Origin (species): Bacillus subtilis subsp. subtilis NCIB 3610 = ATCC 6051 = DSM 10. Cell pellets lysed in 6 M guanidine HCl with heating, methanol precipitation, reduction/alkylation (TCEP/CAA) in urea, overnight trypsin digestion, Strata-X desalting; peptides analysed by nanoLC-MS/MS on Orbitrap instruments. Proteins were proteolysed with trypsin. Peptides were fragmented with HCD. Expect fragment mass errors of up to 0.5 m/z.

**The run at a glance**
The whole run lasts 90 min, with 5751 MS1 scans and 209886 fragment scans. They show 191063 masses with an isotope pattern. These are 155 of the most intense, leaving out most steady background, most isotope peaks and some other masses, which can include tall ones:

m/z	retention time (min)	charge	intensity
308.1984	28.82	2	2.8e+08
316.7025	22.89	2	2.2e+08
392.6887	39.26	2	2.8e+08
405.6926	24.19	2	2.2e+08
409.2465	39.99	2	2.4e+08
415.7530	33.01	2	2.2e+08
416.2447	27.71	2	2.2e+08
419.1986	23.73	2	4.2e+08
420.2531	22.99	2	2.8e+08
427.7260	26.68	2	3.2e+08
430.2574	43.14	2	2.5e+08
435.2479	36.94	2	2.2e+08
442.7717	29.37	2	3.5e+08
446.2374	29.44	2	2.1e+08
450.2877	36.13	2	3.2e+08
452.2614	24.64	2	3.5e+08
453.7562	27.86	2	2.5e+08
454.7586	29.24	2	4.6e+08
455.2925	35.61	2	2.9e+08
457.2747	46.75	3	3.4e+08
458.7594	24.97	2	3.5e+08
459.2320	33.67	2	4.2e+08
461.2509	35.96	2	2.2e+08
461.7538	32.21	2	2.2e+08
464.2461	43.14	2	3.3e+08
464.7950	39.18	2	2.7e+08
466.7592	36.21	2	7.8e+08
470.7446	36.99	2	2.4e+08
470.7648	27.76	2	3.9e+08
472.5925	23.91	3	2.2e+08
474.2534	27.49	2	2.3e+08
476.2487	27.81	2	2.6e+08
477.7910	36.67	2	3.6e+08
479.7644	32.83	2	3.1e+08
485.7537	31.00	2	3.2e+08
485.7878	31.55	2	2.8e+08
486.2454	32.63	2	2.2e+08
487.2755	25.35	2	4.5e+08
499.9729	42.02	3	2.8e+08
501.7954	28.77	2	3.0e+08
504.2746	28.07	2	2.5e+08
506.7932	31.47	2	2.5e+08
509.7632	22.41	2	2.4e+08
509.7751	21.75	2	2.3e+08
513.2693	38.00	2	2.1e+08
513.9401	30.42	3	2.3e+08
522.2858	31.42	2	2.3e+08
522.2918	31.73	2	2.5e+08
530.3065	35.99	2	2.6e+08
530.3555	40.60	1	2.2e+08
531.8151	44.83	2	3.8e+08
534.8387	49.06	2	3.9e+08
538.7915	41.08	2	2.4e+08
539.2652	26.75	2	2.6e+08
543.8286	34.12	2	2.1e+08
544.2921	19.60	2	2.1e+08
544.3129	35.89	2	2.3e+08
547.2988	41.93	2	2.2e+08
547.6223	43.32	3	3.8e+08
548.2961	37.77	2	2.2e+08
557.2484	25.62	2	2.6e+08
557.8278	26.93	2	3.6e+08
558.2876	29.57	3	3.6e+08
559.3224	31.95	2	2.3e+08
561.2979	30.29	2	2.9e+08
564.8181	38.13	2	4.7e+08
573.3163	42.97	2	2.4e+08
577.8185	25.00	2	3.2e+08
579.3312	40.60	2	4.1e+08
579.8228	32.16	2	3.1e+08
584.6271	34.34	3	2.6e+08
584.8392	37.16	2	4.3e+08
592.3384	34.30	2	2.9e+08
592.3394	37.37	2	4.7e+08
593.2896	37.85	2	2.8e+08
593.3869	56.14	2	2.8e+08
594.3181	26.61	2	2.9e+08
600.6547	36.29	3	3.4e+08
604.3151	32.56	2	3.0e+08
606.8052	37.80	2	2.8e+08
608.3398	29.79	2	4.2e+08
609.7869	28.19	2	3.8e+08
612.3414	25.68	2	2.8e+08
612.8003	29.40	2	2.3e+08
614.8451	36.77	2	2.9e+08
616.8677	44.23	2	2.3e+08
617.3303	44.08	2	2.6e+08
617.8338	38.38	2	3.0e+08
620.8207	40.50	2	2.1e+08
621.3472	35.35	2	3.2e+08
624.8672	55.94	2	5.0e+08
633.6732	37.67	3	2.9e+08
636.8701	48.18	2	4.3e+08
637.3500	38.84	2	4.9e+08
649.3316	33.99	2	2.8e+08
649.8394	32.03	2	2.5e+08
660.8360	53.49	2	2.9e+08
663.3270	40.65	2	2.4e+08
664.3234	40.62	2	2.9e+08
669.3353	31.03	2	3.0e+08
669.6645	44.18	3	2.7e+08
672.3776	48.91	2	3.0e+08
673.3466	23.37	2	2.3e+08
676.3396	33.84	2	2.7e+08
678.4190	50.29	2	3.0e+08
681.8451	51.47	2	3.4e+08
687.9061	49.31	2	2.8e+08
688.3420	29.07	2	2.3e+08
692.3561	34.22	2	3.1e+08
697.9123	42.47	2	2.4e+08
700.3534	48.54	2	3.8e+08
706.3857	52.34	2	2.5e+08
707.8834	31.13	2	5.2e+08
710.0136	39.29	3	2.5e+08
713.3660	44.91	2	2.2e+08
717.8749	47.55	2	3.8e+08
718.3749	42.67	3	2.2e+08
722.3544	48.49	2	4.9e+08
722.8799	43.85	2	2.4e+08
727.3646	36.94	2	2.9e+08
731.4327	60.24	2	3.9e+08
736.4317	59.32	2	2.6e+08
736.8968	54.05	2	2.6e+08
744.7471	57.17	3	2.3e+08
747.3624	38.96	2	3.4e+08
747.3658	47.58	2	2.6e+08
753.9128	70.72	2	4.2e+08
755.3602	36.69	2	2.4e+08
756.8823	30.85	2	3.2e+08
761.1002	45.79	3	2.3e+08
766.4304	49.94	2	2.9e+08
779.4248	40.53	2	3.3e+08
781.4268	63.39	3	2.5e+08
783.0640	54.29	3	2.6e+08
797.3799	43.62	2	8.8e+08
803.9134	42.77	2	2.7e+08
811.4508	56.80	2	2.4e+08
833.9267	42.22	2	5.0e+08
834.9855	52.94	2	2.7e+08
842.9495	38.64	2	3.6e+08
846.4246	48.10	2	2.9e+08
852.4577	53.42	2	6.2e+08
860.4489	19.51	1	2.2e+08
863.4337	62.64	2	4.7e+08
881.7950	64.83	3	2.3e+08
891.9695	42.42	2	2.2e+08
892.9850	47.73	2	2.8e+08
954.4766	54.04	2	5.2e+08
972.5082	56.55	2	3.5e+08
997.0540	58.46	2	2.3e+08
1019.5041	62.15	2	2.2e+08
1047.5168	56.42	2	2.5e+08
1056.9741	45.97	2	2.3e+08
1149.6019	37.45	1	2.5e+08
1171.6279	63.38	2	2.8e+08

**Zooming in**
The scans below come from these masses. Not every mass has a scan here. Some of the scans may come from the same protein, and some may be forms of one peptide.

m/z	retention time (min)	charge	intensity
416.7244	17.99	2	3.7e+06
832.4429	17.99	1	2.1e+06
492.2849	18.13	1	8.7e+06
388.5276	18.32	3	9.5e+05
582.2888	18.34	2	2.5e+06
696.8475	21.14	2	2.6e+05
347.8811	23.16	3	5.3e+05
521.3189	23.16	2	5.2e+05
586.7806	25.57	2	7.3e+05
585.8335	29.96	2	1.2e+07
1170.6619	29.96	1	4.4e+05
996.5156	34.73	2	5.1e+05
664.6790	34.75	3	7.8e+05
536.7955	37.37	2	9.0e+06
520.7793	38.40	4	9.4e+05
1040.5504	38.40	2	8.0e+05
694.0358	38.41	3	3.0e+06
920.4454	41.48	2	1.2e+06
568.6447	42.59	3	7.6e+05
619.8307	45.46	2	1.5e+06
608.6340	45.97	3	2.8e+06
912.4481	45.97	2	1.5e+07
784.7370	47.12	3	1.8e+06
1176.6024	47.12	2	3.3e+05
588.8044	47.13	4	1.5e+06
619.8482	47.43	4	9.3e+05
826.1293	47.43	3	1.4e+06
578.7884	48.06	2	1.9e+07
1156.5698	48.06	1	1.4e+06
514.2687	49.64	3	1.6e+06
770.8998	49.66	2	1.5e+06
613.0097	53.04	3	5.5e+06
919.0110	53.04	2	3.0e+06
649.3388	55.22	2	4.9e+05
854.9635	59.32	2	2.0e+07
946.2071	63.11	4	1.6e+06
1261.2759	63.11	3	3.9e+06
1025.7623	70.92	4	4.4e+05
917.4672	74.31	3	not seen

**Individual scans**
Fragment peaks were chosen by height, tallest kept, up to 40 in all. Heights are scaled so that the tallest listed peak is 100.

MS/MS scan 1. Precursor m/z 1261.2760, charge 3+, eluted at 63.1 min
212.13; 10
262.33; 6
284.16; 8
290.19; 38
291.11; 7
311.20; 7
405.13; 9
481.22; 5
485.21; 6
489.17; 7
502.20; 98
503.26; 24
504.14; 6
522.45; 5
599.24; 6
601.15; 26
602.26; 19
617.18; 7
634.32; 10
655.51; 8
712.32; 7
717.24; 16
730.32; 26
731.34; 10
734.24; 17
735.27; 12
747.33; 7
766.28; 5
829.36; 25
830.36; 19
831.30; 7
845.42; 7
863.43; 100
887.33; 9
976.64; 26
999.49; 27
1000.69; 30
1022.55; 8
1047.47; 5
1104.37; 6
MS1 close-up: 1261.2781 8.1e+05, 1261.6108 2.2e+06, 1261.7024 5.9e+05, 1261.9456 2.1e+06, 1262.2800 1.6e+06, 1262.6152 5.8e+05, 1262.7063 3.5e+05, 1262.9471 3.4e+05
Ions assigned:
* 290.19 = y2 +DR
* 405.13 = y3 +D
* 502.20 = y4 +P
* 601.15 = y5 +V
* 730.32 = y6 +E
* 829.36 = y7 +V
* 999.49 = y9 +GI
* 655.51 = y12++ +PNV
* 634.32 = b6
* 747.33 = b7 +I
* 1047.47 = b10 +TQA
* 485.21 = y4-NH3
* 712.32 = y6-H2O
* 284.16 = b3-H2O
* 617.18 = b6-NH3
* 503.26 = y4 isotope
* 731.34 = y6 isotope
Putative peptide: STLFNAITQAGAESANYPFC[Carbamidomethyl]TIDPNVGIVEVPDDR - 90%
Protein: Ribosome-binding ATPase YchF (ychF, P37518)

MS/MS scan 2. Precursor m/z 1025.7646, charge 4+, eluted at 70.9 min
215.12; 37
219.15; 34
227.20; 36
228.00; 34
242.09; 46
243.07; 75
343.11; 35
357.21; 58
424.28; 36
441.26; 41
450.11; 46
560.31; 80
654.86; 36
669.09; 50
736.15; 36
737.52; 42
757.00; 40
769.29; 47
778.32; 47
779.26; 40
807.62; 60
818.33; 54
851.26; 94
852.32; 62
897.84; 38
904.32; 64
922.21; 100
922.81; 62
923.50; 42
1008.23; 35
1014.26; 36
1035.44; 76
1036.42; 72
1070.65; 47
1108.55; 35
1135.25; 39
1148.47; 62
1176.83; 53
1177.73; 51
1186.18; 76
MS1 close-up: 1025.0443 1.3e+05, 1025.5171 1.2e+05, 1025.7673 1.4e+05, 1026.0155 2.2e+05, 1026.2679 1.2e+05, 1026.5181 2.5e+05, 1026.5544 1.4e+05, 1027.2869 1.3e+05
Ions assigned:
* 851.26 = y7
* 922.21 = y8 +A
* 1035.44 = y9 +L
* 1148.47 = y10 +I
* 219.15 = b2 +AF
* 1014.26 = b19++
* 1070.65 = b20++ +I
* 1135.25 = b21++ +E
* 736.15 = y6 or b14++
* 904.32 = b25+++ or y8-H2O
* 852.32 = y7 isotope
Putative peptide: AFSDDNITHVSGKVDPIDDIETINLELILADMETVEK - 90%
Protein: Ribosome-binding ATPase YchF (ychF, P37518)

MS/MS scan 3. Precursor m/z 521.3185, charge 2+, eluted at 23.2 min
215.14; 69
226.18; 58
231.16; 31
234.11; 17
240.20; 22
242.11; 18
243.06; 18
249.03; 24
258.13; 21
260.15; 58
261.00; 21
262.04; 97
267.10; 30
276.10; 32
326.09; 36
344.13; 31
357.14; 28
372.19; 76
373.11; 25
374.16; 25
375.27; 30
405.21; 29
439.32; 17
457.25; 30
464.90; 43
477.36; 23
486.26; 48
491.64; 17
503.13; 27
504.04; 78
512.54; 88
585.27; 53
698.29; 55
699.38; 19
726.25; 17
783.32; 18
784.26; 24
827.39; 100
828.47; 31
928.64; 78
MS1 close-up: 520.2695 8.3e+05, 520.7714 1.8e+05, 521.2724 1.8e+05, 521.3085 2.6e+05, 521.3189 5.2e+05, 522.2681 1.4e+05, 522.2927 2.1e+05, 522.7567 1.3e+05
Ions assigned:
* 372.19 = y3 +PKK
* 486.26 = y4 +N
* 585.27 = y5 +V
* 698.29 = y6 +L
* 827.39 = y7 +E
* 928.64 = y8 +T
* 464.90 = y8++
* 215.14 = b2 +LT
* 344.13 = b3 +E
* 457.25 = b4 +L
* 258.13 = y2-NH3
* 405.21 = y7-H2O++
* 326.09 = b3-H2O
* 439.32 = b4-H2O or b8-H2O++
* 512.54 = prec-H2O++
* 373.11 = y3 isotope
* 699.38 = y6 isotope
* 828.47 = y7 isotope
Putative peptide: LTELVNPKK - 99%
Protein: Ribosome-binding ATPase YchF (ychF, P37518)

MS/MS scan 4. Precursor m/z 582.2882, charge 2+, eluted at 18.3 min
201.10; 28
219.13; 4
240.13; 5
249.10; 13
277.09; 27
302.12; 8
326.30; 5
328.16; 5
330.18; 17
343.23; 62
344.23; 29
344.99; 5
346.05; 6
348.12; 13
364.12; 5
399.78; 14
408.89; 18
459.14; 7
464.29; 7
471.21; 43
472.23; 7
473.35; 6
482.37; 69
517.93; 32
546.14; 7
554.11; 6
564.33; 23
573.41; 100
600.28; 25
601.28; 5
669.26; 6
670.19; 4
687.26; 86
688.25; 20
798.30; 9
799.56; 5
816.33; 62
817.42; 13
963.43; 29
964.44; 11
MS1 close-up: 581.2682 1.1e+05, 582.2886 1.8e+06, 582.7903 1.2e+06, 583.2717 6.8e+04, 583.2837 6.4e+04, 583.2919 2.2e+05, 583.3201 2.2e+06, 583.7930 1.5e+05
Ions assigned:
* 343.23 = y3 +PAR
* 471.21 = y4 +K
* 600.28 = y5 +E
* 687.26 = y6 +S
* 816.33 = y7 +E
* 408.89 = y7++
* 963.43 = y8 +F
* 482.37 = y8++
* 517.93 = y9++ +A
* 201.10 = b2 +EA
* 348.12 = b3 +F
* 669.26 = y6-H2O
* 798.30 = y7-H2O
* 399.78 = y7-H2O++
* 330.18 = b3-H2O
* 459.14 = b4-H2O
* 546.14 = b5-H2O
* 573.41 = prec-H2O++
* 472.23 = y4 isotope
* 601.28 = y5 isotope
* 688.25 = y6 isotope
* 817.42 = y7 isotope
* 964.44 = y8 isotope
Putative peptide: EAFESEKPAR - 99%
Protein: Ribosome-binding ATPase YchF (ychF, P37518)

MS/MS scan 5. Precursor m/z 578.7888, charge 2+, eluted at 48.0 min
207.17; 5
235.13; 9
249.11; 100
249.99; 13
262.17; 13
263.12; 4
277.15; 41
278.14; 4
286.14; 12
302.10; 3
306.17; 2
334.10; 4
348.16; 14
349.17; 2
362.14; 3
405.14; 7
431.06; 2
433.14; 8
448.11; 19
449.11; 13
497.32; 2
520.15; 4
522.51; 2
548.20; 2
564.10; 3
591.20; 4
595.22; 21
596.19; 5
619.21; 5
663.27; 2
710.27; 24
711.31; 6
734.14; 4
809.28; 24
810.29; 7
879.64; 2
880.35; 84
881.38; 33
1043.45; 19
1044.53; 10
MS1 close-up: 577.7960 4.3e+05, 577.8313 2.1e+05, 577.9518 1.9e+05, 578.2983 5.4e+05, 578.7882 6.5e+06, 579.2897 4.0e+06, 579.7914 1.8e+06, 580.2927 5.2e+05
Ions assigned:
* 262.17 = y2 +DK
* 448.11 = y3 +W
* 595.22 = y4 +F
* 710.27 = y5 +D
* 809.28 = y6 +V
* 405.14 = y6++
* 880.35 = y7 +A
* 1043.45 = y8 +Y
* 277.15 = b2 +LY
* 348.16 = b3 +A
* 431.06 = y3-NH3
* 249.11 = a2
* 596.19 = y4 isotope
* 711.31 = y5 isotope
* 810.29 = y6 isotope
* 881.38 = y7 isotope
* 1044.53 = y8 isotope
Putative peptide: LYAVDFWDK - 99%
Protein: Lipase EstA (estA, P37957)

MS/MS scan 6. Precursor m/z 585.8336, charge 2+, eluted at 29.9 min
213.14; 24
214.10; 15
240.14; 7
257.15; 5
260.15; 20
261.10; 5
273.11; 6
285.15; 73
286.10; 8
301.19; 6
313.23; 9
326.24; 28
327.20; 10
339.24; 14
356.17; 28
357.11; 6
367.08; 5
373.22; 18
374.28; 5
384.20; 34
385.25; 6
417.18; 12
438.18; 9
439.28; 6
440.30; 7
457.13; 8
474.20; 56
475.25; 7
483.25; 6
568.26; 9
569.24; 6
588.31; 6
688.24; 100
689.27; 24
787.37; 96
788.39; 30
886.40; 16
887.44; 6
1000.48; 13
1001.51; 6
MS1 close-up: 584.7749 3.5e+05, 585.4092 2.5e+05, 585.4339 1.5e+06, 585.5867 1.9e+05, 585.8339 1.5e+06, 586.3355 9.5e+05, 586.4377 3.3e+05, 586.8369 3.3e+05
Ions assigned:
* 417.18 = y4
* 474.20 = y5 +G
* 688.24 = y7 +TL
* 787.37 = y8 +V
* 886.40 = y9 +V
* 1000.48 = y10 +N
* 285.15 = b3 +VAN
* 384.20 = b4 +V
* 483.25 = b5 +V
* 457.13 = y5-NH3
* 367.08 = b4-NH3
* 257.15 = a3
* 356.17 = a4
* 385.25 = b4 isotope
* 475.25 = y5 isotope
* 689.27 = y7 isotope
* 788.39 = y8 isotope
* 887.44 = y9 isotope
* 1001.51 = y10 isotope
Putative peptide: VANVVTLGGANR - 99%
Protein: Lipase EstA (estA, P37957)

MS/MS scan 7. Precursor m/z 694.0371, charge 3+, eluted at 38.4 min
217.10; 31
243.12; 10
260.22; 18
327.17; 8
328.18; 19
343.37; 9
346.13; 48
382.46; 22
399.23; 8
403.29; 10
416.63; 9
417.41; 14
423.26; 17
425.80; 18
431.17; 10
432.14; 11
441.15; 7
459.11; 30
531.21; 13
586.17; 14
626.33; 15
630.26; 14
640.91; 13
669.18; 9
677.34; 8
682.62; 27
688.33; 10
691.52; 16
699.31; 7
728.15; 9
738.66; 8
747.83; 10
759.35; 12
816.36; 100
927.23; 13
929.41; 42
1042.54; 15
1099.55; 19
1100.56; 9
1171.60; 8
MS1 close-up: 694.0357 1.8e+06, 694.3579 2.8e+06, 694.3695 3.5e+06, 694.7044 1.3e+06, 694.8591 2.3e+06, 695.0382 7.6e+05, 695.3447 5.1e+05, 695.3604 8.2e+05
Ions assigned:
* 260.22 = y2 +IK
* 423.26 = y3 +Y
* 586.17 = y4 +Y
* 699.31 = y5 +L
* 1042.54 = y9
* 1099.55 = y10 +G
* 728.15 = y13++ +HSM
* 927.23 = y17++
* 626.33 = b6
* 382.46 = b7++ +H
* 425.80 = b8++ +S
* 640.91 = b13++
* 691.52 = b14++ +T
* 747.83 = b15++ +L
* 243.12 = y2-NH3
* 688.33 = prec-H2O+++
* 1100.56 = y10 isotope
Putative peptide: KVDIVAHSMGGANTLYYIK - 99%
Protein: Lipase EstA (estA, P37957) (or a close relative)

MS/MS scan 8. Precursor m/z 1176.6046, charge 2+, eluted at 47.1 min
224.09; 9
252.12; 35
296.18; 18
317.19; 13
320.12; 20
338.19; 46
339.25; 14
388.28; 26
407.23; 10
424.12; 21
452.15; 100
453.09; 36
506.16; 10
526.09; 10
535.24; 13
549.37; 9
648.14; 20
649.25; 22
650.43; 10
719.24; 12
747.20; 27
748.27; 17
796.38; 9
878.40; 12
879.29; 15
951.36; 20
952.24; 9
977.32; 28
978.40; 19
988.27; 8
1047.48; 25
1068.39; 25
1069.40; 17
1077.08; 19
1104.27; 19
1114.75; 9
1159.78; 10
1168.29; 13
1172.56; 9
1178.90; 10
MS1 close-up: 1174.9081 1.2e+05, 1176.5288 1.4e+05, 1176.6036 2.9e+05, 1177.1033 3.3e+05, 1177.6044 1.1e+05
Ions assigned:
* 317.19 = y3 +GIK
* 388.28 = y4 +A
* 535.24 = y5 +F
* 649.25 = y6 +N
* 796.38 = y7 +F
* 1068.39 = y11
* 338.19 = b3 +AEH
* 452.15 = b4 +N
* 549.37 = b5 +P
* 648.14 = b6 +V
* 747.20 = b7 +V
* 878.40 = b8 +M
* 977.32 = b9 +V
* 320.12 = b3-H2O
* 424.12 = a4
* 719.24 = a7
* 453.09 = b4 isotope
* 650.43 = y6 isotope
* 978.40 = b9 isotope
* 1069.40 = y11 isotope
Putative peptide: AEHNPVVMVHGIGGASFNFAGIK - 99%
Protein: Lipase EstA (estA, P37957)

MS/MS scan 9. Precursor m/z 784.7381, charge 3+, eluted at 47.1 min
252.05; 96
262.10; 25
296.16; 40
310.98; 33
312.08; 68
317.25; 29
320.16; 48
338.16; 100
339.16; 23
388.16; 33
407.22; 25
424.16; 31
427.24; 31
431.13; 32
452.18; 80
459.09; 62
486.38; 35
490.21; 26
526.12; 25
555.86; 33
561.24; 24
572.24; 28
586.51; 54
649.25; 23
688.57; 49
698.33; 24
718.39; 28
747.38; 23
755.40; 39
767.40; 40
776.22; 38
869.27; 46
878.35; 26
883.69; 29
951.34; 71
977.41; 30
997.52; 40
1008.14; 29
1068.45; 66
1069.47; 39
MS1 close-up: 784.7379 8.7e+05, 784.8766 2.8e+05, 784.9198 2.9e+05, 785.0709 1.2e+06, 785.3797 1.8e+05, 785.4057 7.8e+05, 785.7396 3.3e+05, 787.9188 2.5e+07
Same neutral mass as scan 8, at another charge and at about the same time. Shared peaks include that scan's b4, b7, b8, b9, y3, y4, y6 and y11.
Ions assigned:
* 317.25 = y3 +GIK
* 388.16 = y4 +A
* 649.25 = y6 +NF
* 1068.45 = y11
* 688.57 = y14++ +HGI
* 951.34 = y19++
* 1008.14 = y20++ +N
* 718.39 = y21+++ +H
* 338.16 = b3 +AEH
* 452.18 = b4 +N
* 747.38 = b7 +PVV
* 878.35 = b8 +M
* 977.41 = b9 +V
* 586.51 = b11++ +HG
* 698.33 = b21+++
* 1069.47 = y11 isotope
Putative peptide: AEHNPVVMVHGIGGASFNFAGIK - 99%
Protein: Lipase EstA (estA, P37957)

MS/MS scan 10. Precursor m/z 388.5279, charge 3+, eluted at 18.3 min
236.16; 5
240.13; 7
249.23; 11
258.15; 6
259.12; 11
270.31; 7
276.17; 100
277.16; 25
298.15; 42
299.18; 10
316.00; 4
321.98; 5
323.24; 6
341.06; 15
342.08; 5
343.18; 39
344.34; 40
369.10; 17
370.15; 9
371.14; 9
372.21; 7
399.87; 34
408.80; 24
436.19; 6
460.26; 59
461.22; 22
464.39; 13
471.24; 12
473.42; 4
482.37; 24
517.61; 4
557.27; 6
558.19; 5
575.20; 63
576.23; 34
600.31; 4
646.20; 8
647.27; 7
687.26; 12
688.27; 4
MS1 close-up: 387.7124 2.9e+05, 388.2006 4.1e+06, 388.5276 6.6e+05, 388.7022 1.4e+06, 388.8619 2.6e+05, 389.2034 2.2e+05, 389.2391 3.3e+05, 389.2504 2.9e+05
Same neutral mass as scan 4, in a different charge state and at about the same time. The peaks in common include that scan's y3, y4, y5, y6, y7++ and y8++.
Ions assigned:
* 343.18 = y3 +PAR
* 471.24 = y4 +K
* 236.16 = y4++
* 600.31 = y5 +E
* 687.26 = y6 +S
* 344.34 = y6++
* 408.80 = y7++ +E
* 482.37 = y8++ +F
* 688.27 = y6 isotope
Putative peptide: EAFESEKPAR - 99%
Protein: Ribosome-binding ATPase YchF (ychF, P37518)

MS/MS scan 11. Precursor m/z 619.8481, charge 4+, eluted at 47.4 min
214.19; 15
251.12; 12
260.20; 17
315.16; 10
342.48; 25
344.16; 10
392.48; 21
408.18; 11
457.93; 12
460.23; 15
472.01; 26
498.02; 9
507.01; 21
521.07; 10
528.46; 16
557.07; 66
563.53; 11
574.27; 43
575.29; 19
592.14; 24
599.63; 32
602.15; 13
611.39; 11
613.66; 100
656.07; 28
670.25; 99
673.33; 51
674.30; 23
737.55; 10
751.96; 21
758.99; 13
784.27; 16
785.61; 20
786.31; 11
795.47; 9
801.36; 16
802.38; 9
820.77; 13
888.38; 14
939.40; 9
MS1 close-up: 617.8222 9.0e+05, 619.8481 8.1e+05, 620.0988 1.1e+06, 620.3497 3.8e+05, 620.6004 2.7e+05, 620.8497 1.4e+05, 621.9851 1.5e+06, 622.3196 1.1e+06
Ions assigned:
* 260.20 = y2 +IK
* 460.23 = y4 +SL
* 574.27 = y5 +N
* 673.33 = y6 +V
* 801.36 = y7 +Q
* 888.38 = y8 +S
* 214.19 = b2 +NV
* 592.14 = b5 +QIH
* 472.01 = b9++
* 528.46 = b10++ +I
* 557.07 = b11++ +G
* 613.66 = b12++ +L
* 670.25 = b13++ +L
* 602.15 = b17+++
* 575.29 = y5 isotope
* 674.30 = y6 isotope
* 802.38 = y7 isotope
Putative peptide: NVQIHGVGHIGLLYSSQVNSLIK - 99%
Protein: Lipase EstA (estA, P37957)

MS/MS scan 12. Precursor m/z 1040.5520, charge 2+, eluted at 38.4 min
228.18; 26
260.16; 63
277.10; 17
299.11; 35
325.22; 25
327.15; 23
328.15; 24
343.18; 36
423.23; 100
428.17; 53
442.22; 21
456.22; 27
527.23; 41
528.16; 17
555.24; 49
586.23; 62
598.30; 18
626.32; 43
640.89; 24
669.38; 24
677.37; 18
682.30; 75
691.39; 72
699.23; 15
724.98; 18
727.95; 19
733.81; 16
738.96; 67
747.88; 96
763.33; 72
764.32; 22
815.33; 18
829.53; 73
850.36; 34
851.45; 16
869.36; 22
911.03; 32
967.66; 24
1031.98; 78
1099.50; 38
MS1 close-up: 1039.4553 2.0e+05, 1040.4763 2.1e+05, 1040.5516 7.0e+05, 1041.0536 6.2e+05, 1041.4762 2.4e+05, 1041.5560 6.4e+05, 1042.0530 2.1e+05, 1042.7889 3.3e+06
Same neutral mass as scan 7, in a different charge state and at about the same time. Shared peaks include that scan's b14++, b15++, y2, y3, y4, y5, y10 and y13++.
Ions assigned:
* 260.16 = y2 +IK
* 423.23 = y3 +Y
* 586.23 = y4 +Y
* 699.23 = y5 +L
* 1099.50 = y10
* 727.95 = y13++ +HSM
* 869.36 = y16++ +IVA
* 228.18 = b2 +KV
* 343.18 = b3 +D
* 456.22 = b4 +I
* 555.24 = b5 +V
* 626.32 = b6 +A
* 850.36 = b8 +HS
* 640.89 = b13++
* 691.39 = b14++ +T
* 747.88 = b15++ +L
* 829.53 = b16++ +Y
* 911.03 = b17++ +Y
* 325.22 = b3-H2O
* 428.17 = a4
* 598.30 = a6
* 763.33 = b7 or y14++
* 967.66 = b18++ or y18-H2O++
* 851.45 = b8 isotope
Putative peptide: KVDIVAHSMGGANTLYYIK - 99%
Protein: Lipase EstA (estA, P37957) (or a close relative)

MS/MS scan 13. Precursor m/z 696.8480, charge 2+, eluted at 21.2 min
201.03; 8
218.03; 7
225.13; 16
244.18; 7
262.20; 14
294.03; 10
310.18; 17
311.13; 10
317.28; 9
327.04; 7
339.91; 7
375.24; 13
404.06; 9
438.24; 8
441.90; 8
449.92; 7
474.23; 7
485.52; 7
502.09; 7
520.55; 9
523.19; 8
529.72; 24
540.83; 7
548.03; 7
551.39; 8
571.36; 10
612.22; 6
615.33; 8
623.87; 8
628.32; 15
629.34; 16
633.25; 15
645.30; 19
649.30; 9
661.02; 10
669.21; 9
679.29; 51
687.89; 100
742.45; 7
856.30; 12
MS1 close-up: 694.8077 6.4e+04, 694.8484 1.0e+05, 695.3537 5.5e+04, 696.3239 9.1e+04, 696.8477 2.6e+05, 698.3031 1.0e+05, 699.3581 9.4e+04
Ions assigned:
* 262.20 = y2 +SR
* 375.24 = y3 +L
* 474.23 = y4 +V
* 571.36 = y5 +P
* 628.32 = y6 +G
* 742.45 = y7 +N
* 244.18 = y2-H2O
* 633.25 = b6-H2O
* 687.89 = prec-H2O++
Putative peptide: TGTNYNNGPVLSR - 85%; alternatively TGTNYNNGPVISR - 15%
The sequence fits with Ile and with Leu.
Protein: Lipase EstA (estA, P37957)

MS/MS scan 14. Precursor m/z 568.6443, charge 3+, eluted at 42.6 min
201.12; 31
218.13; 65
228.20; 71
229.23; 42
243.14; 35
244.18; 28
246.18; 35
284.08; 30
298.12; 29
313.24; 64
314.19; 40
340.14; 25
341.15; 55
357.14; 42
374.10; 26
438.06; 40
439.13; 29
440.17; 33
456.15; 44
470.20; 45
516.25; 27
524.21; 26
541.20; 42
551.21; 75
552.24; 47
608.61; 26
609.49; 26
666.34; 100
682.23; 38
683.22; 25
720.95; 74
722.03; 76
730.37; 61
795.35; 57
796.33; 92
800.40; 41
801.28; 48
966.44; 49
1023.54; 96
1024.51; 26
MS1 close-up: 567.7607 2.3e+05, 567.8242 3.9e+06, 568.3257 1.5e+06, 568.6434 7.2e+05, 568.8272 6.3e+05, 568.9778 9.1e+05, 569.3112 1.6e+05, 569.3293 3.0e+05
Ions assigned:
* 357.14 = y3 +LPK
* 456.15 = y4 +V
* 666.34 = y11++
* 796.33 = y13++ +YP
* 374.10 = b3 +LYP
* 1023.54 = b8
* 340.14 = y3-NH3
* 1024.51 = b8 isotope
Putative peptide: LYPVEHHFQPVLPK - 50%
Protein: DUF3427 domain-containing protein (B4122_4340, A0AAP1E7X4), if the peptide is right

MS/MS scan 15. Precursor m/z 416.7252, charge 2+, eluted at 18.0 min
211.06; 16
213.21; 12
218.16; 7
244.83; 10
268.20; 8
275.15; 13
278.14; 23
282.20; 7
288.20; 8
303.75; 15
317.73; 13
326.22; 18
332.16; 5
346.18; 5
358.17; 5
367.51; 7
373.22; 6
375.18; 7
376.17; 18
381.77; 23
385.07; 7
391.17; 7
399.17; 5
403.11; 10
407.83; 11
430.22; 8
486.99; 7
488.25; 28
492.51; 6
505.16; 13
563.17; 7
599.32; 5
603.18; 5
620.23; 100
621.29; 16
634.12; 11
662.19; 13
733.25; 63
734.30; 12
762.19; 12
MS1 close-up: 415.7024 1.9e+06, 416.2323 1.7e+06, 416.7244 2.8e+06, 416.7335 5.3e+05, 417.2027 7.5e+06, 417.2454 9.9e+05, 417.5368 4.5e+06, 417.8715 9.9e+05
Ions assigned:
* 218.16 = y2 +AK
* 275.15 = y3 +G
* 376.17 = y4 +T
* 505.16 = y5 +E
* 620.23 = y6 +D
* 733.25 = y7 +L
* 213.21 = b2 +VL
* 358.17 = y4-H2O
* 603.18 = y6-NH3
* 407.83 = prec-H2O++
* 621.29 = y6 isotope
* 734.30 = y7 isotope
Putative peptide: VLDETGAK - 99%
Protein: Lipase EstA (estA, P37957)

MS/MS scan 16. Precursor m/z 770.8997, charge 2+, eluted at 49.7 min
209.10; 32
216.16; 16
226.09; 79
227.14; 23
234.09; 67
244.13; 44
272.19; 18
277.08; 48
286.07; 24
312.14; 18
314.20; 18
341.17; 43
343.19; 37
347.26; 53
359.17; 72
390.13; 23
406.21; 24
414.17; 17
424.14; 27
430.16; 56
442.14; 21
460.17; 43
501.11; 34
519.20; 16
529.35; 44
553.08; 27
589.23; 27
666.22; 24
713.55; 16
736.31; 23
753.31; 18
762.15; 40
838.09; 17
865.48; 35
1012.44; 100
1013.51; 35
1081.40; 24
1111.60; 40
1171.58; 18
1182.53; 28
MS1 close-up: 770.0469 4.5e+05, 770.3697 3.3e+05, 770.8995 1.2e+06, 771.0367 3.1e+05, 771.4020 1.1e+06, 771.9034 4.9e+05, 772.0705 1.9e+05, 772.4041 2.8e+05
Ions assigned:
* 234.09 = y2 +SK
* 347.26 = y3 +L
* 460.17 = y4 +I
* 589.23 = y5 +E
* 736.31 = y6 +F
* 865.48 = y7 +E
* 1012.44 = y8 +F
* 1111.60 = y9 +V
* 1182.53 = y10 +A
* 713.55 = y12++ +KD
* 244.13 = b2 +DK
* 359.17 = b3 +D
* 430.16 = b4 +A
* 529.35 = b5 +V
* 1081.40 = b9
* 442.14 = y4-H2O
* 226.09 = b2-H2O
* 341.17 = b3-H2O
* 216.16 = a2 or y2-H2O
* 762.15 = prec-H2O++
* 1013.51 = y8 isotope
Putative peptide: DKDAVFEFEILSK - 99%
Protein: Ribosome-binding ATPase YchF (ychF, P37518)

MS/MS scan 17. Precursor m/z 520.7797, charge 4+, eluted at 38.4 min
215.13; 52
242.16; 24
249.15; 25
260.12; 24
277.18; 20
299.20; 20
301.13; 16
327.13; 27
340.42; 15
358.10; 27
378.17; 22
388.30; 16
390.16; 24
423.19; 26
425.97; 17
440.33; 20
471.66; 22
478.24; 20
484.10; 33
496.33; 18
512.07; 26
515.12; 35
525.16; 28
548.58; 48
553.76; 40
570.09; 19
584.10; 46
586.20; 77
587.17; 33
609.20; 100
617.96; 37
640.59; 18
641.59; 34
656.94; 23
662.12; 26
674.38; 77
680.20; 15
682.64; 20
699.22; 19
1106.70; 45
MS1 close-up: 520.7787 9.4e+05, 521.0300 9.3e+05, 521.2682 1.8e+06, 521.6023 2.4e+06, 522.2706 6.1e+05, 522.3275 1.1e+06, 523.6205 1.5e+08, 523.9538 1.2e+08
Same neutral mass as scan 7, at another charge and at about the same time. Shared peaks include that scan's b8++, b13++, y2, y3, y4 and y5.
Ions assigned:
* 260.12 = y2 +IK
* 423.19 = y3 +Y
* 586.20 = y4 +Y
* 699.22 = y5 +L
* 425.97 = b8++
* 548.58 = b11++ +MGG
* 584.10 = b12++ +A
* 640.59 = b13++ +N
* 242.16 = y2-H2O
* 609.20 = b6-NH3
* 587.17 = y4 isotope
Putative peptide: KVDIVAHSMGGANTLYYIK - 99%
Protein: Lipase EstA (estA, P37957) (or a close relative)

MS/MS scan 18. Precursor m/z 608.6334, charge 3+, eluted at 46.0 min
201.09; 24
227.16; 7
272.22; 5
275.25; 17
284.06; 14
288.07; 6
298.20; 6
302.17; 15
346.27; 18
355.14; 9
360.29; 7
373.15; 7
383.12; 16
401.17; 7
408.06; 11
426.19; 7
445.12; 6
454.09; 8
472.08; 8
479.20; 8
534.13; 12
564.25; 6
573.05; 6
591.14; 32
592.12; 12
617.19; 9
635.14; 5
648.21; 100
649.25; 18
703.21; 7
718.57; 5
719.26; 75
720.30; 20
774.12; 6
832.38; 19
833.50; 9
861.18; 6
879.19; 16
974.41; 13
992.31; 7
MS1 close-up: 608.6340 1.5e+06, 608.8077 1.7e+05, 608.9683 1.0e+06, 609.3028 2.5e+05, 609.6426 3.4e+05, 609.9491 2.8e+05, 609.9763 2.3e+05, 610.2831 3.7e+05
Ions assigned:
* 275.25 = y3 +GAK
* 346.27 = y4 +A
* 534.13 = y6 +GM
* 591.14 = y7 +G
* 648.21 = y8 +G
* 719.26 = y9 +A
* 360.29 = y9++
* 832.38 = y10 +L
* 302.17 = b3 +AET
* 401.17 = b4 +V
* 472.08 = b5 +A
* 635.14 = b6 +Y
* 879.19 = b8 +ED
* 992.31 = b9 +L
* 284.06 = b3-H2O
* 383.12 = b4-H2O
* 454.09 = b5-H2O
* 861.18 = b8-H2O
* 974.41 = b9-H2O
* 373.15 = a4
* 201.09 = b2 or y2-NH3
* 617.19 = b12++ or b6-H2O
* 592.12 = y7 isotope
* 649.25 = y8 isotope
* 720.30 = y9 isotope
* 833.50 = y10 isotope
Putative peptide: AETVAYEDLLAGGGMAGAK - 99%
Protein: Ribosome-binding ATPase YchF (ychF, P37518)

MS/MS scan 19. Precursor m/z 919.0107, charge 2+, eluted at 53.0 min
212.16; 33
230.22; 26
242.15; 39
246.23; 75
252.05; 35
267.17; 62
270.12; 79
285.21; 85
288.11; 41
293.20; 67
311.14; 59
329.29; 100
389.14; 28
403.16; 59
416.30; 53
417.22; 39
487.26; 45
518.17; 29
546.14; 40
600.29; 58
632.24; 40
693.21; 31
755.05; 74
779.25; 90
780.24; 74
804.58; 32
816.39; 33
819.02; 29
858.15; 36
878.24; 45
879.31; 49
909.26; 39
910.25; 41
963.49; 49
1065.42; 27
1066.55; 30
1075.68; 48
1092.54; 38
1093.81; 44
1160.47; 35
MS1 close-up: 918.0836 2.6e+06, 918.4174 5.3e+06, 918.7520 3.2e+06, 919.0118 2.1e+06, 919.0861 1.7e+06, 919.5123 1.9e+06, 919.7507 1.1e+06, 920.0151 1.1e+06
Ions assigned:
* 246.23 = y2 +VK
* 416.30 = y4 +GI
* 487.26 = y5 +A
* 600.29 = y6 +I
* 816.39 = y8 +TD
* 963.49 = y9 +F
* 1092.54 = y10 +E
* 755.05 = y14++
* 804.58 = y15++ +V
* 230.22 = b2 +KT
* 329.29 = b3 +V
* 212.16 = b2-H2O
* 311.14 = b3-H2O
* 910.25 = prec-H2O++
Putative peptide: KTVPTAFEFTDIAGIVK - 99%
Protein: Ribosome-binding ATPase YchF (ychF, P37518)

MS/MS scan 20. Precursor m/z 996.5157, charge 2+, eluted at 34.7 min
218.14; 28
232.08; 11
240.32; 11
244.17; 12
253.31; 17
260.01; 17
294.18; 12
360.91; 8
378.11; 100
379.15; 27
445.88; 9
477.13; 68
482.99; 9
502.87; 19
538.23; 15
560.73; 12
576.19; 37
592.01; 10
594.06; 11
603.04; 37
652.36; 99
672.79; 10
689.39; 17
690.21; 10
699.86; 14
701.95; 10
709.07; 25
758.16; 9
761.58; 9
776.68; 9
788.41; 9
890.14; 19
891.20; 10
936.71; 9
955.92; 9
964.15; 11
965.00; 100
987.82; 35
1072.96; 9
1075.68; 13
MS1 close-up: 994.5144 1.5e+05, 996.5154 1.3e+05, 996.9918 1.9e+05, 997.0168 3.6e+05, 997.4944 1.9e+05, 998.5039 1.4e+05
Ions assigned:
* 218.14 = y2 +AK
* 378.11 = y3 +C[Carbamidomethyl]
* 477.13 = y4 +V
* 576.19 = y5 +V
* 689.39 = y6 +I
* 788.41 = y7 +V
* 761.58 = b7
* 890.14 = b8 +E
* 502.87 = b9++ +N
* 538.23 = b10++ +A
* 603.04 = b11++ +E
* 652.36 = b12++ +V
* 987.82 = prec-H2O++
* 379.15 = y3 isotope
* 891.20 = b8 isotope
Putative peptide: IREYAAGENAEVIVVC[Carbamidomethyl]AK - 99%
Protein: Ribosome-binding ATPase YchF (ychF, P37518)

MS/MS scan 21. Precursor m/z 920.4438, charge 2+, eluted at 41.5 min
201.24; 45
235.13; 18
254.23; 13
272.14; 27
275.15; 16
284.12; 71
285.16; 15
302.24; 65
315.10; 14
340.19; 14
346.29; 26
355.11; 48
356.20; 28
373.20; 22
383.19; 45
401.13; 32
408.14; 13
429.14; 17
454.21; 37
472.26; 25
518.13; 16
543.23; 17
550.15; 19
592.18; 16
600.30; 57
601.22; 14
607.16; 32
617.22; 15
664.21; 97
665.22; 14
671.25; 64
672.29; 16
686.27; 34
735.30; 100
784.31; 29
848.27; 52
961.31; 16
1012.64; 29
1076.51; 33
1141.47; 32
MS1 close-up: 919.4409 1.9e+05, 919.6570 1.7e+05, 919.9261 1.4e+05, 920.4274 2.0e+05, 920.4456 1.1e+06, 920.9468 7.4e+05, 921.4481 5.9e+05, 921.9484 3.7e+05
Relative to scan 18, this peptide measures about 15.99 Da heavier. Shared peaks include scan 18's b3, b4, b5, y3 and y4. Moved by the same mass: scan 18's y6 to 550.15, y7 to 607.16, y8 to 664.21, y9 to 735.30, y10 to 848.27.
Ions assigned:
* 275.15 = y3 +GAK
* 346.29 = y4 +A
* 550.15 = y6 +GM[Oxidation]
* 607.16 = y7 +G
* 664.21 = y8 +G
* 735.30 = y9 +A
* 848.27 = y10 +L
* 961.31 = y11 +L
* 1076.51 = y12 +D
* 201.24 = b2 +AE
* 302.24 = b3 +T
* 401.13 = b4 +V
* 472.26 = b5 +A
* 284.12 = b3-H2O
* 383.19 = b4-H2O
* 454.21 = b5-H2O
* 617.22 = b6-H2O
* 373.20 = a4
* 665.22 = y8 isotope
Putative peptide: AETVAYEDLLAGGGM[Oxidation]AGAK - 99%
Protein: Ribosome-binding ATPase YchF (ychF, P37518)

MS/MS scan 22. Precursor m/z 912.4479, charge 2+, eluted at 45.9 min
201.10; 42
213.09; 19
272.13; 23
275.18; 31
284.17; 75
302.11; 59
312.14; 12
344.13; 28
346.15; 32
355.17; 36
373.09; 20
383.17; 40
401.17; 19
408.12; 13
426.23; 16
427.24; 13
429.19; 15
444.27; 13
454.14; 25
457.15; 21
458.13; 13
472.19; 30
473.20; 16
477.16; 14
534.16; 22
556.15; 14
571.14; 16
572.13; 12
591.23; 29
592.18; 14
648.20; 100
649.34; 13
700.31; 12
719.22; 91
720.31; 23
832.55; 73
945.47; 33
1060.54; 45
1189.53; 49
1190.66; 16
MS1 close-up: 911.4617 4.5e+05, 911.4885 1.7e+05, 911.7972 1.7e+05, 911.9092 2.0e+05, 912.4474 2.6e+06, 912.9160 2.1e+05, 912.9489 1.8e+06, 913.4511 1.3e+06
Same neutral mass as scan 18, in a different charge state and at about the same time. The peaks in common include scan 18's b5, y3, y4, y6, y7, y8, y9 and y10.
Ions assigned:
* 275.18 = y3 +GAK
* 346.15 = y4 +A
* 477.16 = y5 +M
* 534.16 = y6 +G
* 591.23 = y7 +G
* 648.20 = y8 +G
* 719.22 = y9 +A
* 832.55 = y10 +L
* 945.47 = y11 +L
* 1060.54 = y12 +D
* 1189.53 = y13 +E
* 201.10 = b2 +AE
* 302.11 = b3 +T
* 401.17 = b4 +V
* 472.19 = b5 +A
* 284.17 = b3-H2O
* 383.17 = b4-H2O
* 454.14 = b5-H2O
* 373.09 = a4
* 444.27 = a5
* 592.18 = y7 isotope
* 649.34 = y8 isotope
* 720.31 = y9 isotope
* 1190.66 = y13 isotope
Putative peptide: AETVAYEDLLAGGGMAGAK - 99%
Protein: Ribosome-binding ATPase YchF (ychF, P37518)

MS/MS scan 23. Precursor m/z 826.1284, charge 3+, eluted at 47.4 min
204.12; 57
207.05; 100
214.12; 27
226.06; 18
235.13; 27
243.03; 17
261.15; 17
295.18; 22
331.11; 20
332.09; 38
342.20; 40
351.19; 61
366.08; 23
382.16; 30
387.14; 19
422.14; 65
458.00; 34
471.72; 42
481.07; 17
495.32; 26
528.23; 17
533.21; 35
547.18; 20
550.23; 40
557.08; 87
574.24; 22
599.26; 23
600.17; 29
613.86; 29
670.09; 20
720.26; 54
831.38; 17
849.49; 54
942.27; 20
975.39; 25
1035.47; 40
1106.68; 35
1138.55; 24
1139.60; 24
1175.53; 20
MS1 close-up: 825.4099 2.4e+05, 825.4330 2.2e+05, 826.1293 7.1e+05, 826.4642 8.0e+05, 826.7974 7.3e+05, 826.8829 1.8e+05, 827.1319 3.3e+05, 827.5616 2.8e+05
The same neutral mass as scan 11, at another charge and at about the same time. Recurring here: scan 11's b2, b9++, b10++, b11++, b13++ and y5.
Ions assigned:
* 574.24 = y5
* 975.39 = y9
* 1138.55 = y10 +Y
* 214.12 = b2 +NV
* 342.20 = b3 +Q
* 471.72 = b9++
* 528.23 = b10++ +I
* 557.08 = b11++ +G
* 670.09 = b13++ +LL
* 243.03 = y2-NH3
Putative peptide: NVQIHGVGHIGLLYSSQVNSLIK - 90%
Protein: Lipase EstA (estA, P37957)

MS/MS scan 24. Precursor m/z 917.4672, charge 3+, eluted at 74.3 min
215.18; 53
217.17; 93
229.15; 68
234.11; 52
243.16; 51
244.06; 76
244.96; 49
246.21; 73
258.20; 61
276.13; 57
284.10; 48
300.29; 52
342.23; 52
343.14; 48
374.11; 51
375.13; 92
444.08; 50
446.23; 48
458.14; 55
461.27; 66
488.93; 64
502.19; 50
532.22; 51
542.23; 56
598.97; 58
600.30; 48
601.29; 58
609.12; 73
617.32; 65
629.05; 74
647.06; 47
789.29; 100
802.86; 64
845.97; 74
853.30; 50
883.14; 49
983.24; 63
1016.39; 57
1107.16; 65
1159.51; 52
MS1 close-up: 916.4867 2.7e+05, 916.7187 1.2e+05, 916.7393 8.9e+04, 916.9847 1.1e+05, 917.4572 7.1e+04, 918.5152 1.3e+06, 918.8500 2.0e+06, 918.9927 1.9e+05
Ions assigned:
* 601.29 = y5
* 1159.51 = y23++
* 532.22 = b5
* 647.06 = b13++
Putative peptide: VAYVVTSGGANC[Carbamidomethyl]LTTGKALQGTDPNQK - 35%
Protein: a variant or close relative of Lipase EstA (estA, P37957), if the peptide is right

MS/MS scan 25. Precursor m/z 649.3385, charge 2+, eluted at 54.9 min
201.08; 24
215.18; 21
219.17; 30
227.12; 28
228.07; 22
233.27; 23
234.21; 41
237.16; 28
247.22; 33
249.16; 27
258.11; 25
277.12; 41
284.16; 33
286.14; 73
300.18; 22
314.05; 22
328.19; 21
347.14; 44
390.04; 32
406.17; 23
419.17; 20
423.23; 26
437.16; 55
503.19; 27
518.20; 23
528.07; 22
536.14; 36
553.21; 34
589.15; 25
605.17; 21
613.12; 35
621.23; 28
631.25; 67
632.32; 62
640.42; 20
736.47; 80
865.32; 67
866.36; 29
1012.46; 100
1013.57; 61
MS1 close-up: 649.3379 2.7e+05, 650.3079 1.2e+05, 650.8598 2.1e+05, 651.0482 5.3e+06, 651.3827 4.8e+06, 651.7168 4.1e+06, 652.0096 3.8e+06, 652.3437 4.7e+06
Relative to scan 16, this peptide measures about 243.12 Da lighter. Recurring here: that scan's y2, y3, y5, y6, y7 and y8. Moved by the same mass: that scan's b5 to 286.14 (b3 here).
Ions assigned:
* 234.21 = y2 +SK
* 347.14 = y3 +L
* 589.15 = y5 +EI
* 736.47 = y6 +F
* 865.32 = y7 +E
* 1012.46 = y8 +F
* 286.14 = b3 +DAV
* 258.11 = a3
* 640.42 = prec-H2O++
* 866.36 = y7 isotope
* 1013.57 = y8 isotope
Putative peptide: DAVFEFEILSK - 99%
Protein: Ribosome-binding ATPase YchF (ychF, P37518)

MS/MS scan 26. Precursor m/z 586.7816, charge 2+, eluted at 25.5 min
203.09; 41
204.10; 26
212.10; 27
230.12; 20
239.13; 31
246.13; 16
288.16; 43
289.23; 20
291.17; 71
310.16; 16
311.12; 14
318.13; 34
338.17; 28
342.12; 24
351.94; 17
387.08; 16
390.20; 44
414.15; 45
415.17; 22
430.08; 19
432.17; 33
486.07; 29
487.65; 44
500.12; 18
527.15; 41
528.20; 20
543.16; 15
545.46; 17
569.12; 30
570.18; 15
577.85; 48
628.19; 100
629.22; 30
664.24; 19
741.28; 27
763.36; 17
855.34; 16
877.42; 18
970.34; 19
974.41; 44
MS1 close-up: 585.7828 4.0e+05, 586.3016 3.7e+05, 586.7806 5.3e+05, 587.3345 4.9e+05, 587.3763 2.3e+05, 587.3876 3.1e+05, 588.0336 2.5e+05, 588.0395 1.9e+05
Ions assigned:
* 291.17 = y3 +SGK
* 390.20 = y4 +V
* 527.15 = y5 +H
* 628.19 = y6 +T
* 741.28 = y7 +I
* 855.34 = y8 +N
* 970.34 = y9 +D
* 486.07 = y9++
* 543.16 = y10++ +D
* 203.09 = b2 +SD
* 318.13 = b3 +D
* 432.17 = b4 +N
* 414.15 = b4-H2O
* 577.85 = prec-H2O++
Putative peptide: SDDNITHVSGK - 99%
Protein: Ribosome-binding ATPase YchF (ychF, P37518)

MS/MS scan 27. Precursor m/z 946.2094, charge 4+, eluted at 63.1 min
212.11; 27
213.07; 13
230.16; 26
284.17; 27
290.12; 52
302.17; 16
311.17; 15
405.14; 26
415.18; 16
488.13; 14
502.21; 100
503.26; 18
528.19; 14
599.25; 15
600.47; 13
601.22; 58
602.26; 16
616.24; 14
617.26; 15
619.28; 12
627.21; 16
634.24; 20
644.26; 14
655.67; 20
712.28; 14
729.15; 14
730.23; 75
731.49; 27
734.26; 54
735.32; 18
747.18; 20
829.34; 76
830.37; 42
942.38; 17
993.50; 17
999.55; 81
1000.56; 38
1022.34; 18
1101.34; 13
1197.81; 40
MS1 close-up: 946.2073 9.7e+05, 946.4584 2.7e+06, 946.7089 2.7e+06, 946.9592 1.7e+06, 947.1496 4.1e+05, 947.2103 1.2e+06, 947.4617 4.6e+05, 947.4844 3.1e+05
Same neutral mass as scan 1, in a different charge state and at about the same time. Shared peaks include scan 1's b6, y2, y3, y4, y5, y6, y7 and y9.
Ions assigned:
* 290.12 = y2 +DR
* 405.14 = y3 +D
* 502.21 = y4 +P
* 601.22 = y5 +V
* 730.23 = y6 +E
* 829.34 = y7 +V
* 415.18 = y7++
* 942.38 = y8 +I
* 999.55 = y9 +G
* 1022.34 = y18++
* 302.17 = b3 +STL
* 634.24 = b6 +FNA
* 712.28 = y6-H2O
* 284.17 = b3-H2O
* 616.24 = b6-H2O
* 617.26 = b6-NH3
* 503.26 = y4 isotope
* 602.26 = y5 isotope
* 830.37 = y7 isotope
* 1000.56 = y9 isotope
Putative peptide: STLFNAITQAGAESANYPFC[Carbamidomethyl]TIDPNVGIVEVPDDR - 90%
Protein: Ribosome-binding ATPase YchF (ychF, P37518)

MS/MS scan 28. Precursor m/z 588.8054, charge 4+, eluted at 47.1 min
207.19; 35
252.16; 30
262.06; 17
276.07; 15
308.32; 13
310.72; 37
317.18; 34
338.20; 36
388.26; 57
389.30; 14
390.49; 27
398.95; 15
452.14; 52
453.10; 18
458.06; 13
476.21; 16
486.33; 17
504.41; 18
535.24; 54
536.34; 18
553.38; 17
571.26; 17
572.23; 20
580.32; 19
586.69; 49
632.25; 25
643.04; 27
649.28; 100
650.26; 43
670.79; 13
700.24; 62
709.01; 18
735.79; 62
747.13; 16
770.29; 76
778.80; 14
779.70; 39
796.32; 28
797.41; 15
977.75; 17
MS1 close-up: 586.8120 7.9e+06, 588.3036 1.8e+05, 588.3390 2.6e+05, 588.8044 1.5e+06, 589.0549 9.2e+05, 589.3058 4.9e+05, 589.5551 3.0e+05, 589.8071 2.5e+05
The same neutral mass as scan 9, at another charge and at about the same time. Recurring here: scan 9's b3, b4, b11++, y3, y4 and y6.
Ions assigned:
* 317.18 = y3 +GIK
* 388.26 = y4 +A
* 535.24 = y5 +F
* 649.28 = y6 +N
* 796.32 = y7 +F
* 398.95 = y7++
* 338.20 = b3 +AEH
* 452.14 = b4 +N
* 586.69 = b11++
* 643.04 = b12++ +I
* 700.24 = b14++ +GG
* 735.79 = b15++ +A
* 778.80 = b16++ +S
* 632.25 = y6-NH3
* 389.30 = y4 isotope
* 453.10 = b4 isotope
* 536.34 = y5 isotope
* 650.26 = y6 isotope
* 797.41 = y7 isotope
Putative peptide: AEHNPVVMVHGIGGASFNFAGIK - 99%
Protein: Lipase EstA (estA, P37957)

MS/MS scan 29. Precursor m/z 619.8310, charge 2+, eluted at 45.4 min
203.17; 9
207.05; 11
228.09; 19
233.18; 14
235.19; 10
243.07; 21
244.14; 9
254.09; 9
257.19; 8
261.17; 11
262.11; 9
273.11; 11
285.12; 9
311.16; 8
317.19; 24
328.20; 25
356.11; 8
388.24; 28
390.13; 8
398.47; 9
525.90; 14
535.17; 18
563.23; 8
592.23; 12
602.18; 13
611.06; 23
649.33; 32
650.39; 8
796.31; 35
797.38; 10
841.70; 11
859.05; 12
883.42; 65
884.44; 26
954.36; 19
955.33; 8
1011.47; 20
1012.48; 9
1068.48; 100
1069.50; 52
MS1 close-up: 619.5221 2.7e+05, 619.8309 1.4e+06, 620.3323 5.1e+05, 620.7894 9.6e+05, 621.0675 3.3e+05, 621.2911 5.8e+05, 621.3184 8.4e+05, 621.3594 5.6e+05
Relative to scan 9, the neutral mass is about 1113.55 Da lighter. The peaks in common include scan 9's y3, y4, y6 and y11.
Ions assigned:
* 317.19 = y3 +GIK
* 388.24 = y4 +A
* 649.33 = y6 +NF
* 796.31 = y7 +F
* 883.42 = y8 +S
* 954.36 = y9 +A
* 1011.47 = y10 +G
* 1068.48 = y11 +G
* 228.09 = b3 +GIG
* 285.12 = b4 +G
* 356.11 = b5 +A
* 243.07 = y2-NH3
* 525.90 = y11-H2O++
* 257.19 = a4
* 328.20 = a5
* 535.17 = y5 or y11++
* 611.06 = prec-H2O++
* 650.39 = y6 isotope
* 797.38 = y7 isotope
* 884.44 = y8 isotope
* 955.33 = y9 isotope
* 1012.48 = y10 isotope
* 1069.50 = y11 isotope
Putative peptide: GIGGASFNFAGIK - 99%
Protein: Lipase EstA (estA, P37957)

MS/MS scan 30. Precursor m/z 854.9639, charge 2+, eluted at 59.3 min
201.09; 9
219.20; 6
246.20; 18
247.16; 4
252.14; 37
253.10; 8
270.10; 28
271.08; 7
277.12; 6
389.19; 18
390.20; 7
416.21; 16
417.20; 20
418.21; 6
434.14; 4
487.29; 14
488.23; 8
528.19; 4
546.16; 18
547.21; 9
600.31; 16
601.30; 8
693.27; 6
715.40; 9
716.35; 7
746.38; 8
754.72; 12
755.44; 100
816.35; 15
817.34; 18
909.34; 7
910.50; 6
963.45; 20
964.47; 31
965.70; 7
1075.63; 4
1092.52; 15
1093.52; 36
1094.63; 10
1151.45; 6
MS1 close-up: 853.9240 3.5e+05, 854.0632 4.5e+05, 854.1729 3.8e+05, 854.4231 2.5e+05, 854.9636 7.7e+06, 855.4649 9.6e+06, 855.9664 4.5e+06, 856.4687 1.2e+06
Compared with scan 19, this peptide measures about 128.09 Da lighter. Recurring here: that scan's y2, y4, y5, y6, y8, y9, y10 and y14++. Shifted by that mass: scan 19's b3 to 201.09 (b2 here).
Ions assigned:
* 246.20 = y2 +VK
* 416.21 = y4 +GI
* 487.29 = y5 +A
* 600.31 = y6 +I
* 715.40 = y7 +D
* 816.35 = y8 +T
* 963.45 = y9 +F
* 1092.52 = y10 +E
* 754.72 = y14++
* 201.09 = b2 +TV
* 746.38 = b7
* 1075.63 = y10-NH3
* 270.10 = a3
* 601.30 = y6 isotope
Putative peptide: TVPTAFEFTDIAGIVK - 99%
Protein: Ribosome-binding ATPase YchF (ychF, P37518)

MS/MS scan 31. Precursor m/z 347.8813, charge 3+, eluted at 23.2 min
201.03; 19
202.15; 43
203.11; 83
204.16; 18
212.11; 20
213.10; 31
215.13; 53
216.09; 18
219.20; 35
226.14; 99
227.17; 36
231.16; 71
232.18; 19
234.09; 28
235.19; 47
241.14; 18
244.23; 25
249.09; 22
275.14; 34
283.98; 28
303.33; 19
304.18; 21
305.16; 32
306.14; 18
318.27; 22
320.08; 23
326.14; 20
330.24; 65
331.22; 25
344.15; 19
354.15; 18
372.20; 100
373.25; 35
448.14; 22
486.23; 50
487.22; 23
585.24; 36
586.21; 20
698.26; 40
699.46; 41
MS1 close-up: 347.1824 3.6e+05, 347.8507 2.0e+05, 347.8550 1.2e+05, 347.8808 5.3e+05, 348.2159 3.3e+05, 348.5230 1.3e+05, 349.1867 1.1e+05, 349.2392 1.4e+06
Same neutral mass as scan 3, at another charge and at about the same time. The peaks in common include that scan's b2, b3, y3, y4, y5 and y6.
Ions assigned:
* 275.14 = y2 +KK
* 372.20 = y3 +P
* 486.23 = y4 +N
* 585.24 = y5 +V
* 698.26 = y6 +L
* 215.13 = b2 +LT
* 344.15 = b3 +E
* 448.14 = b8++
* 354.15 = y3-H2O
* 326.14 = b3-H2O
* 373.25 = y3 isotope
Putative peptide: LTELVNPKK - 99%
Protein: Ribosome-binding ATPase YchF (ychF, P37518)

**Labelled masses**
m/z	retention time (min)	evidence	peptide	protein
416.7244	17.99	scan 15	VLDETGAK	estA
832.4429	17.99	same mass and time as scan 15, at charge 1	VLDETGAK	estA
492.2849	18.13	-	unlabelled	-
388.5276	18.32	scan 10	EAFESEKPAR	ychF
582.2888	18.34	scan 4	EAFESEKPAR	ychF
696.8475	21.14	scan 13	TGTNYNNGPVLSR	estA
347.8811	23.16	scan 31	LTELVNPKK	ychF
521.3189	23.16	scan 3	LTELVNPKK	ychF
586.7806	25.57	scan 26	SDDNITHVSGK	ychF
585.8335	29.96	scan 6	VANVVTLGGANR	estA
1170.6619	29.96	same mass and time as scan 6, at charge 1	VANVVTLGGANR	estA
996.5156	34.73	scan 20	IREYAAGENAEVIVVC[Carbamidomethyl]AK	ychF
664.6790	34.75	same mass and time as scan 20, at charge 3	IREYAAGENAEVIVVC[Carbamidomethyl]AK	ychF
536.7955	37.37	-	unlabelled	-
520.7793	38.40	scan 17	KVDIVAHSMGGANTLYYIK	estA (or a close relative)
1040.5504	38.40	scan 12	KVDIVAHSMGGANTLYYIK	estA (or a close relative)
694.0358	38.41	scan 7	KVDIVAHSMGGANTLYYIK	estA (or a close relative)
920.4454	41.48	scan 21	AETVAYEDLLAGGGM[Oxidation]AGAK	ychF
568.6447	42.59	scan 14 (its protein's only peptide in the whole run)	LYPVEHHFQPVLPK (uncertain)	DUF3427 domain-containing protein (A0AAP1E7X4), if the peptide is right (rests on one peptide)
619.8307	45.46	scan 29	GIGGASFNFAGIK	estA
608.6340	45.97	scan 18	AETVAYEDLLAGGGMAGAK	ychF
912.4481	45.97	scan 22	AETVAYEDLLAGGGMAGAK	ychF
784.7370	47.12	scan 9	AEHNPVVMVHGIGGASFNFAGIK	estA
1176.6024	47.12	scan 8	AEHNPVVMVHGIGGASFNFAGIK	estA
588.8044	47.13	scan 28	AEHNPVVMVHGIGGASFNFAGIK	estA
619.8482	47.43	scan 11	NVQIHGVGHIGLLYSSQVNSLIK	estA
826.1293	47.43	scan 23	NVQIHGVGHIGLLYSSQVNSLIK	estA
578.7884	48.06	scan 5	LYAVDFWDK	estA
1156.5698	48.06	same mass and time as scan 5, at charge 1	LYAVDFWDK	estA
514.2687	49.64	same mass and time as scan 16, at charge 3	DKDAVFEFEILSK	ychF
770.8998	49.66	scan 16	DKDAVFEFEILSK	ychF
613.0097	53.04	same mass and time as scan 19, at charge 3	KTVPTAFEFTDIAGIVK	ychF
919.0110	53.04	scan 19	KTVPTAFEFTDIAGIVK	ychF
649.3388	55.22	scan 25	DAVFEFEILSK	ychF
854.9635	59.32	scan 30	TVPTAFEFTDIAGIVK	ychF
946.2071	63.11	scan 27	STLFNAITQAGAESANYPFC[Carbamidomethyl]TIDPNVGIVEVPDDR	ychF
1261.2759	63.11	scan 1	STLFNAITQAGAESANYPFC[Carbamidomethyl]TIDPNVGIVEVPDDR	ychF
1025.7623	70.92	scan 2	AFSDDNITHVSGKVDPIDDIETINLELILADMETVEK	ychF
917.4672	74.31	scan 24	VAYVVTSGGANC[Carbamidomethyl]LTTGKALQGTDPNQK (only a guess)	a variant or close relative of estA, if the peptide is right

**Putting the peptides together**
- Scans 1, 2, 3, 4, 10, 16, 18, 19, 20, 21, 22, 25, 26, 27, 30 and 31: 11 peptides of Ribosome-binding ATPase YchF (ychF, P37518). These scans cover residues 16-50, 54-78, 106-142, 155-167, 170-179, 225-242 and 322-340 of its 366 residues.
- Scans 5, 6, 7, 8, 9, 11, 12, 13, 15, 17, 23, 28 and 29: 8 peptides of Lipase EstA (estA, P37957). These scans cover residues 32-54, 67-88, 93-119, 127-138 and 179-201 of its 212 residues. 1 of the peptides could also come from a close relative. Scan 24 may belong here too.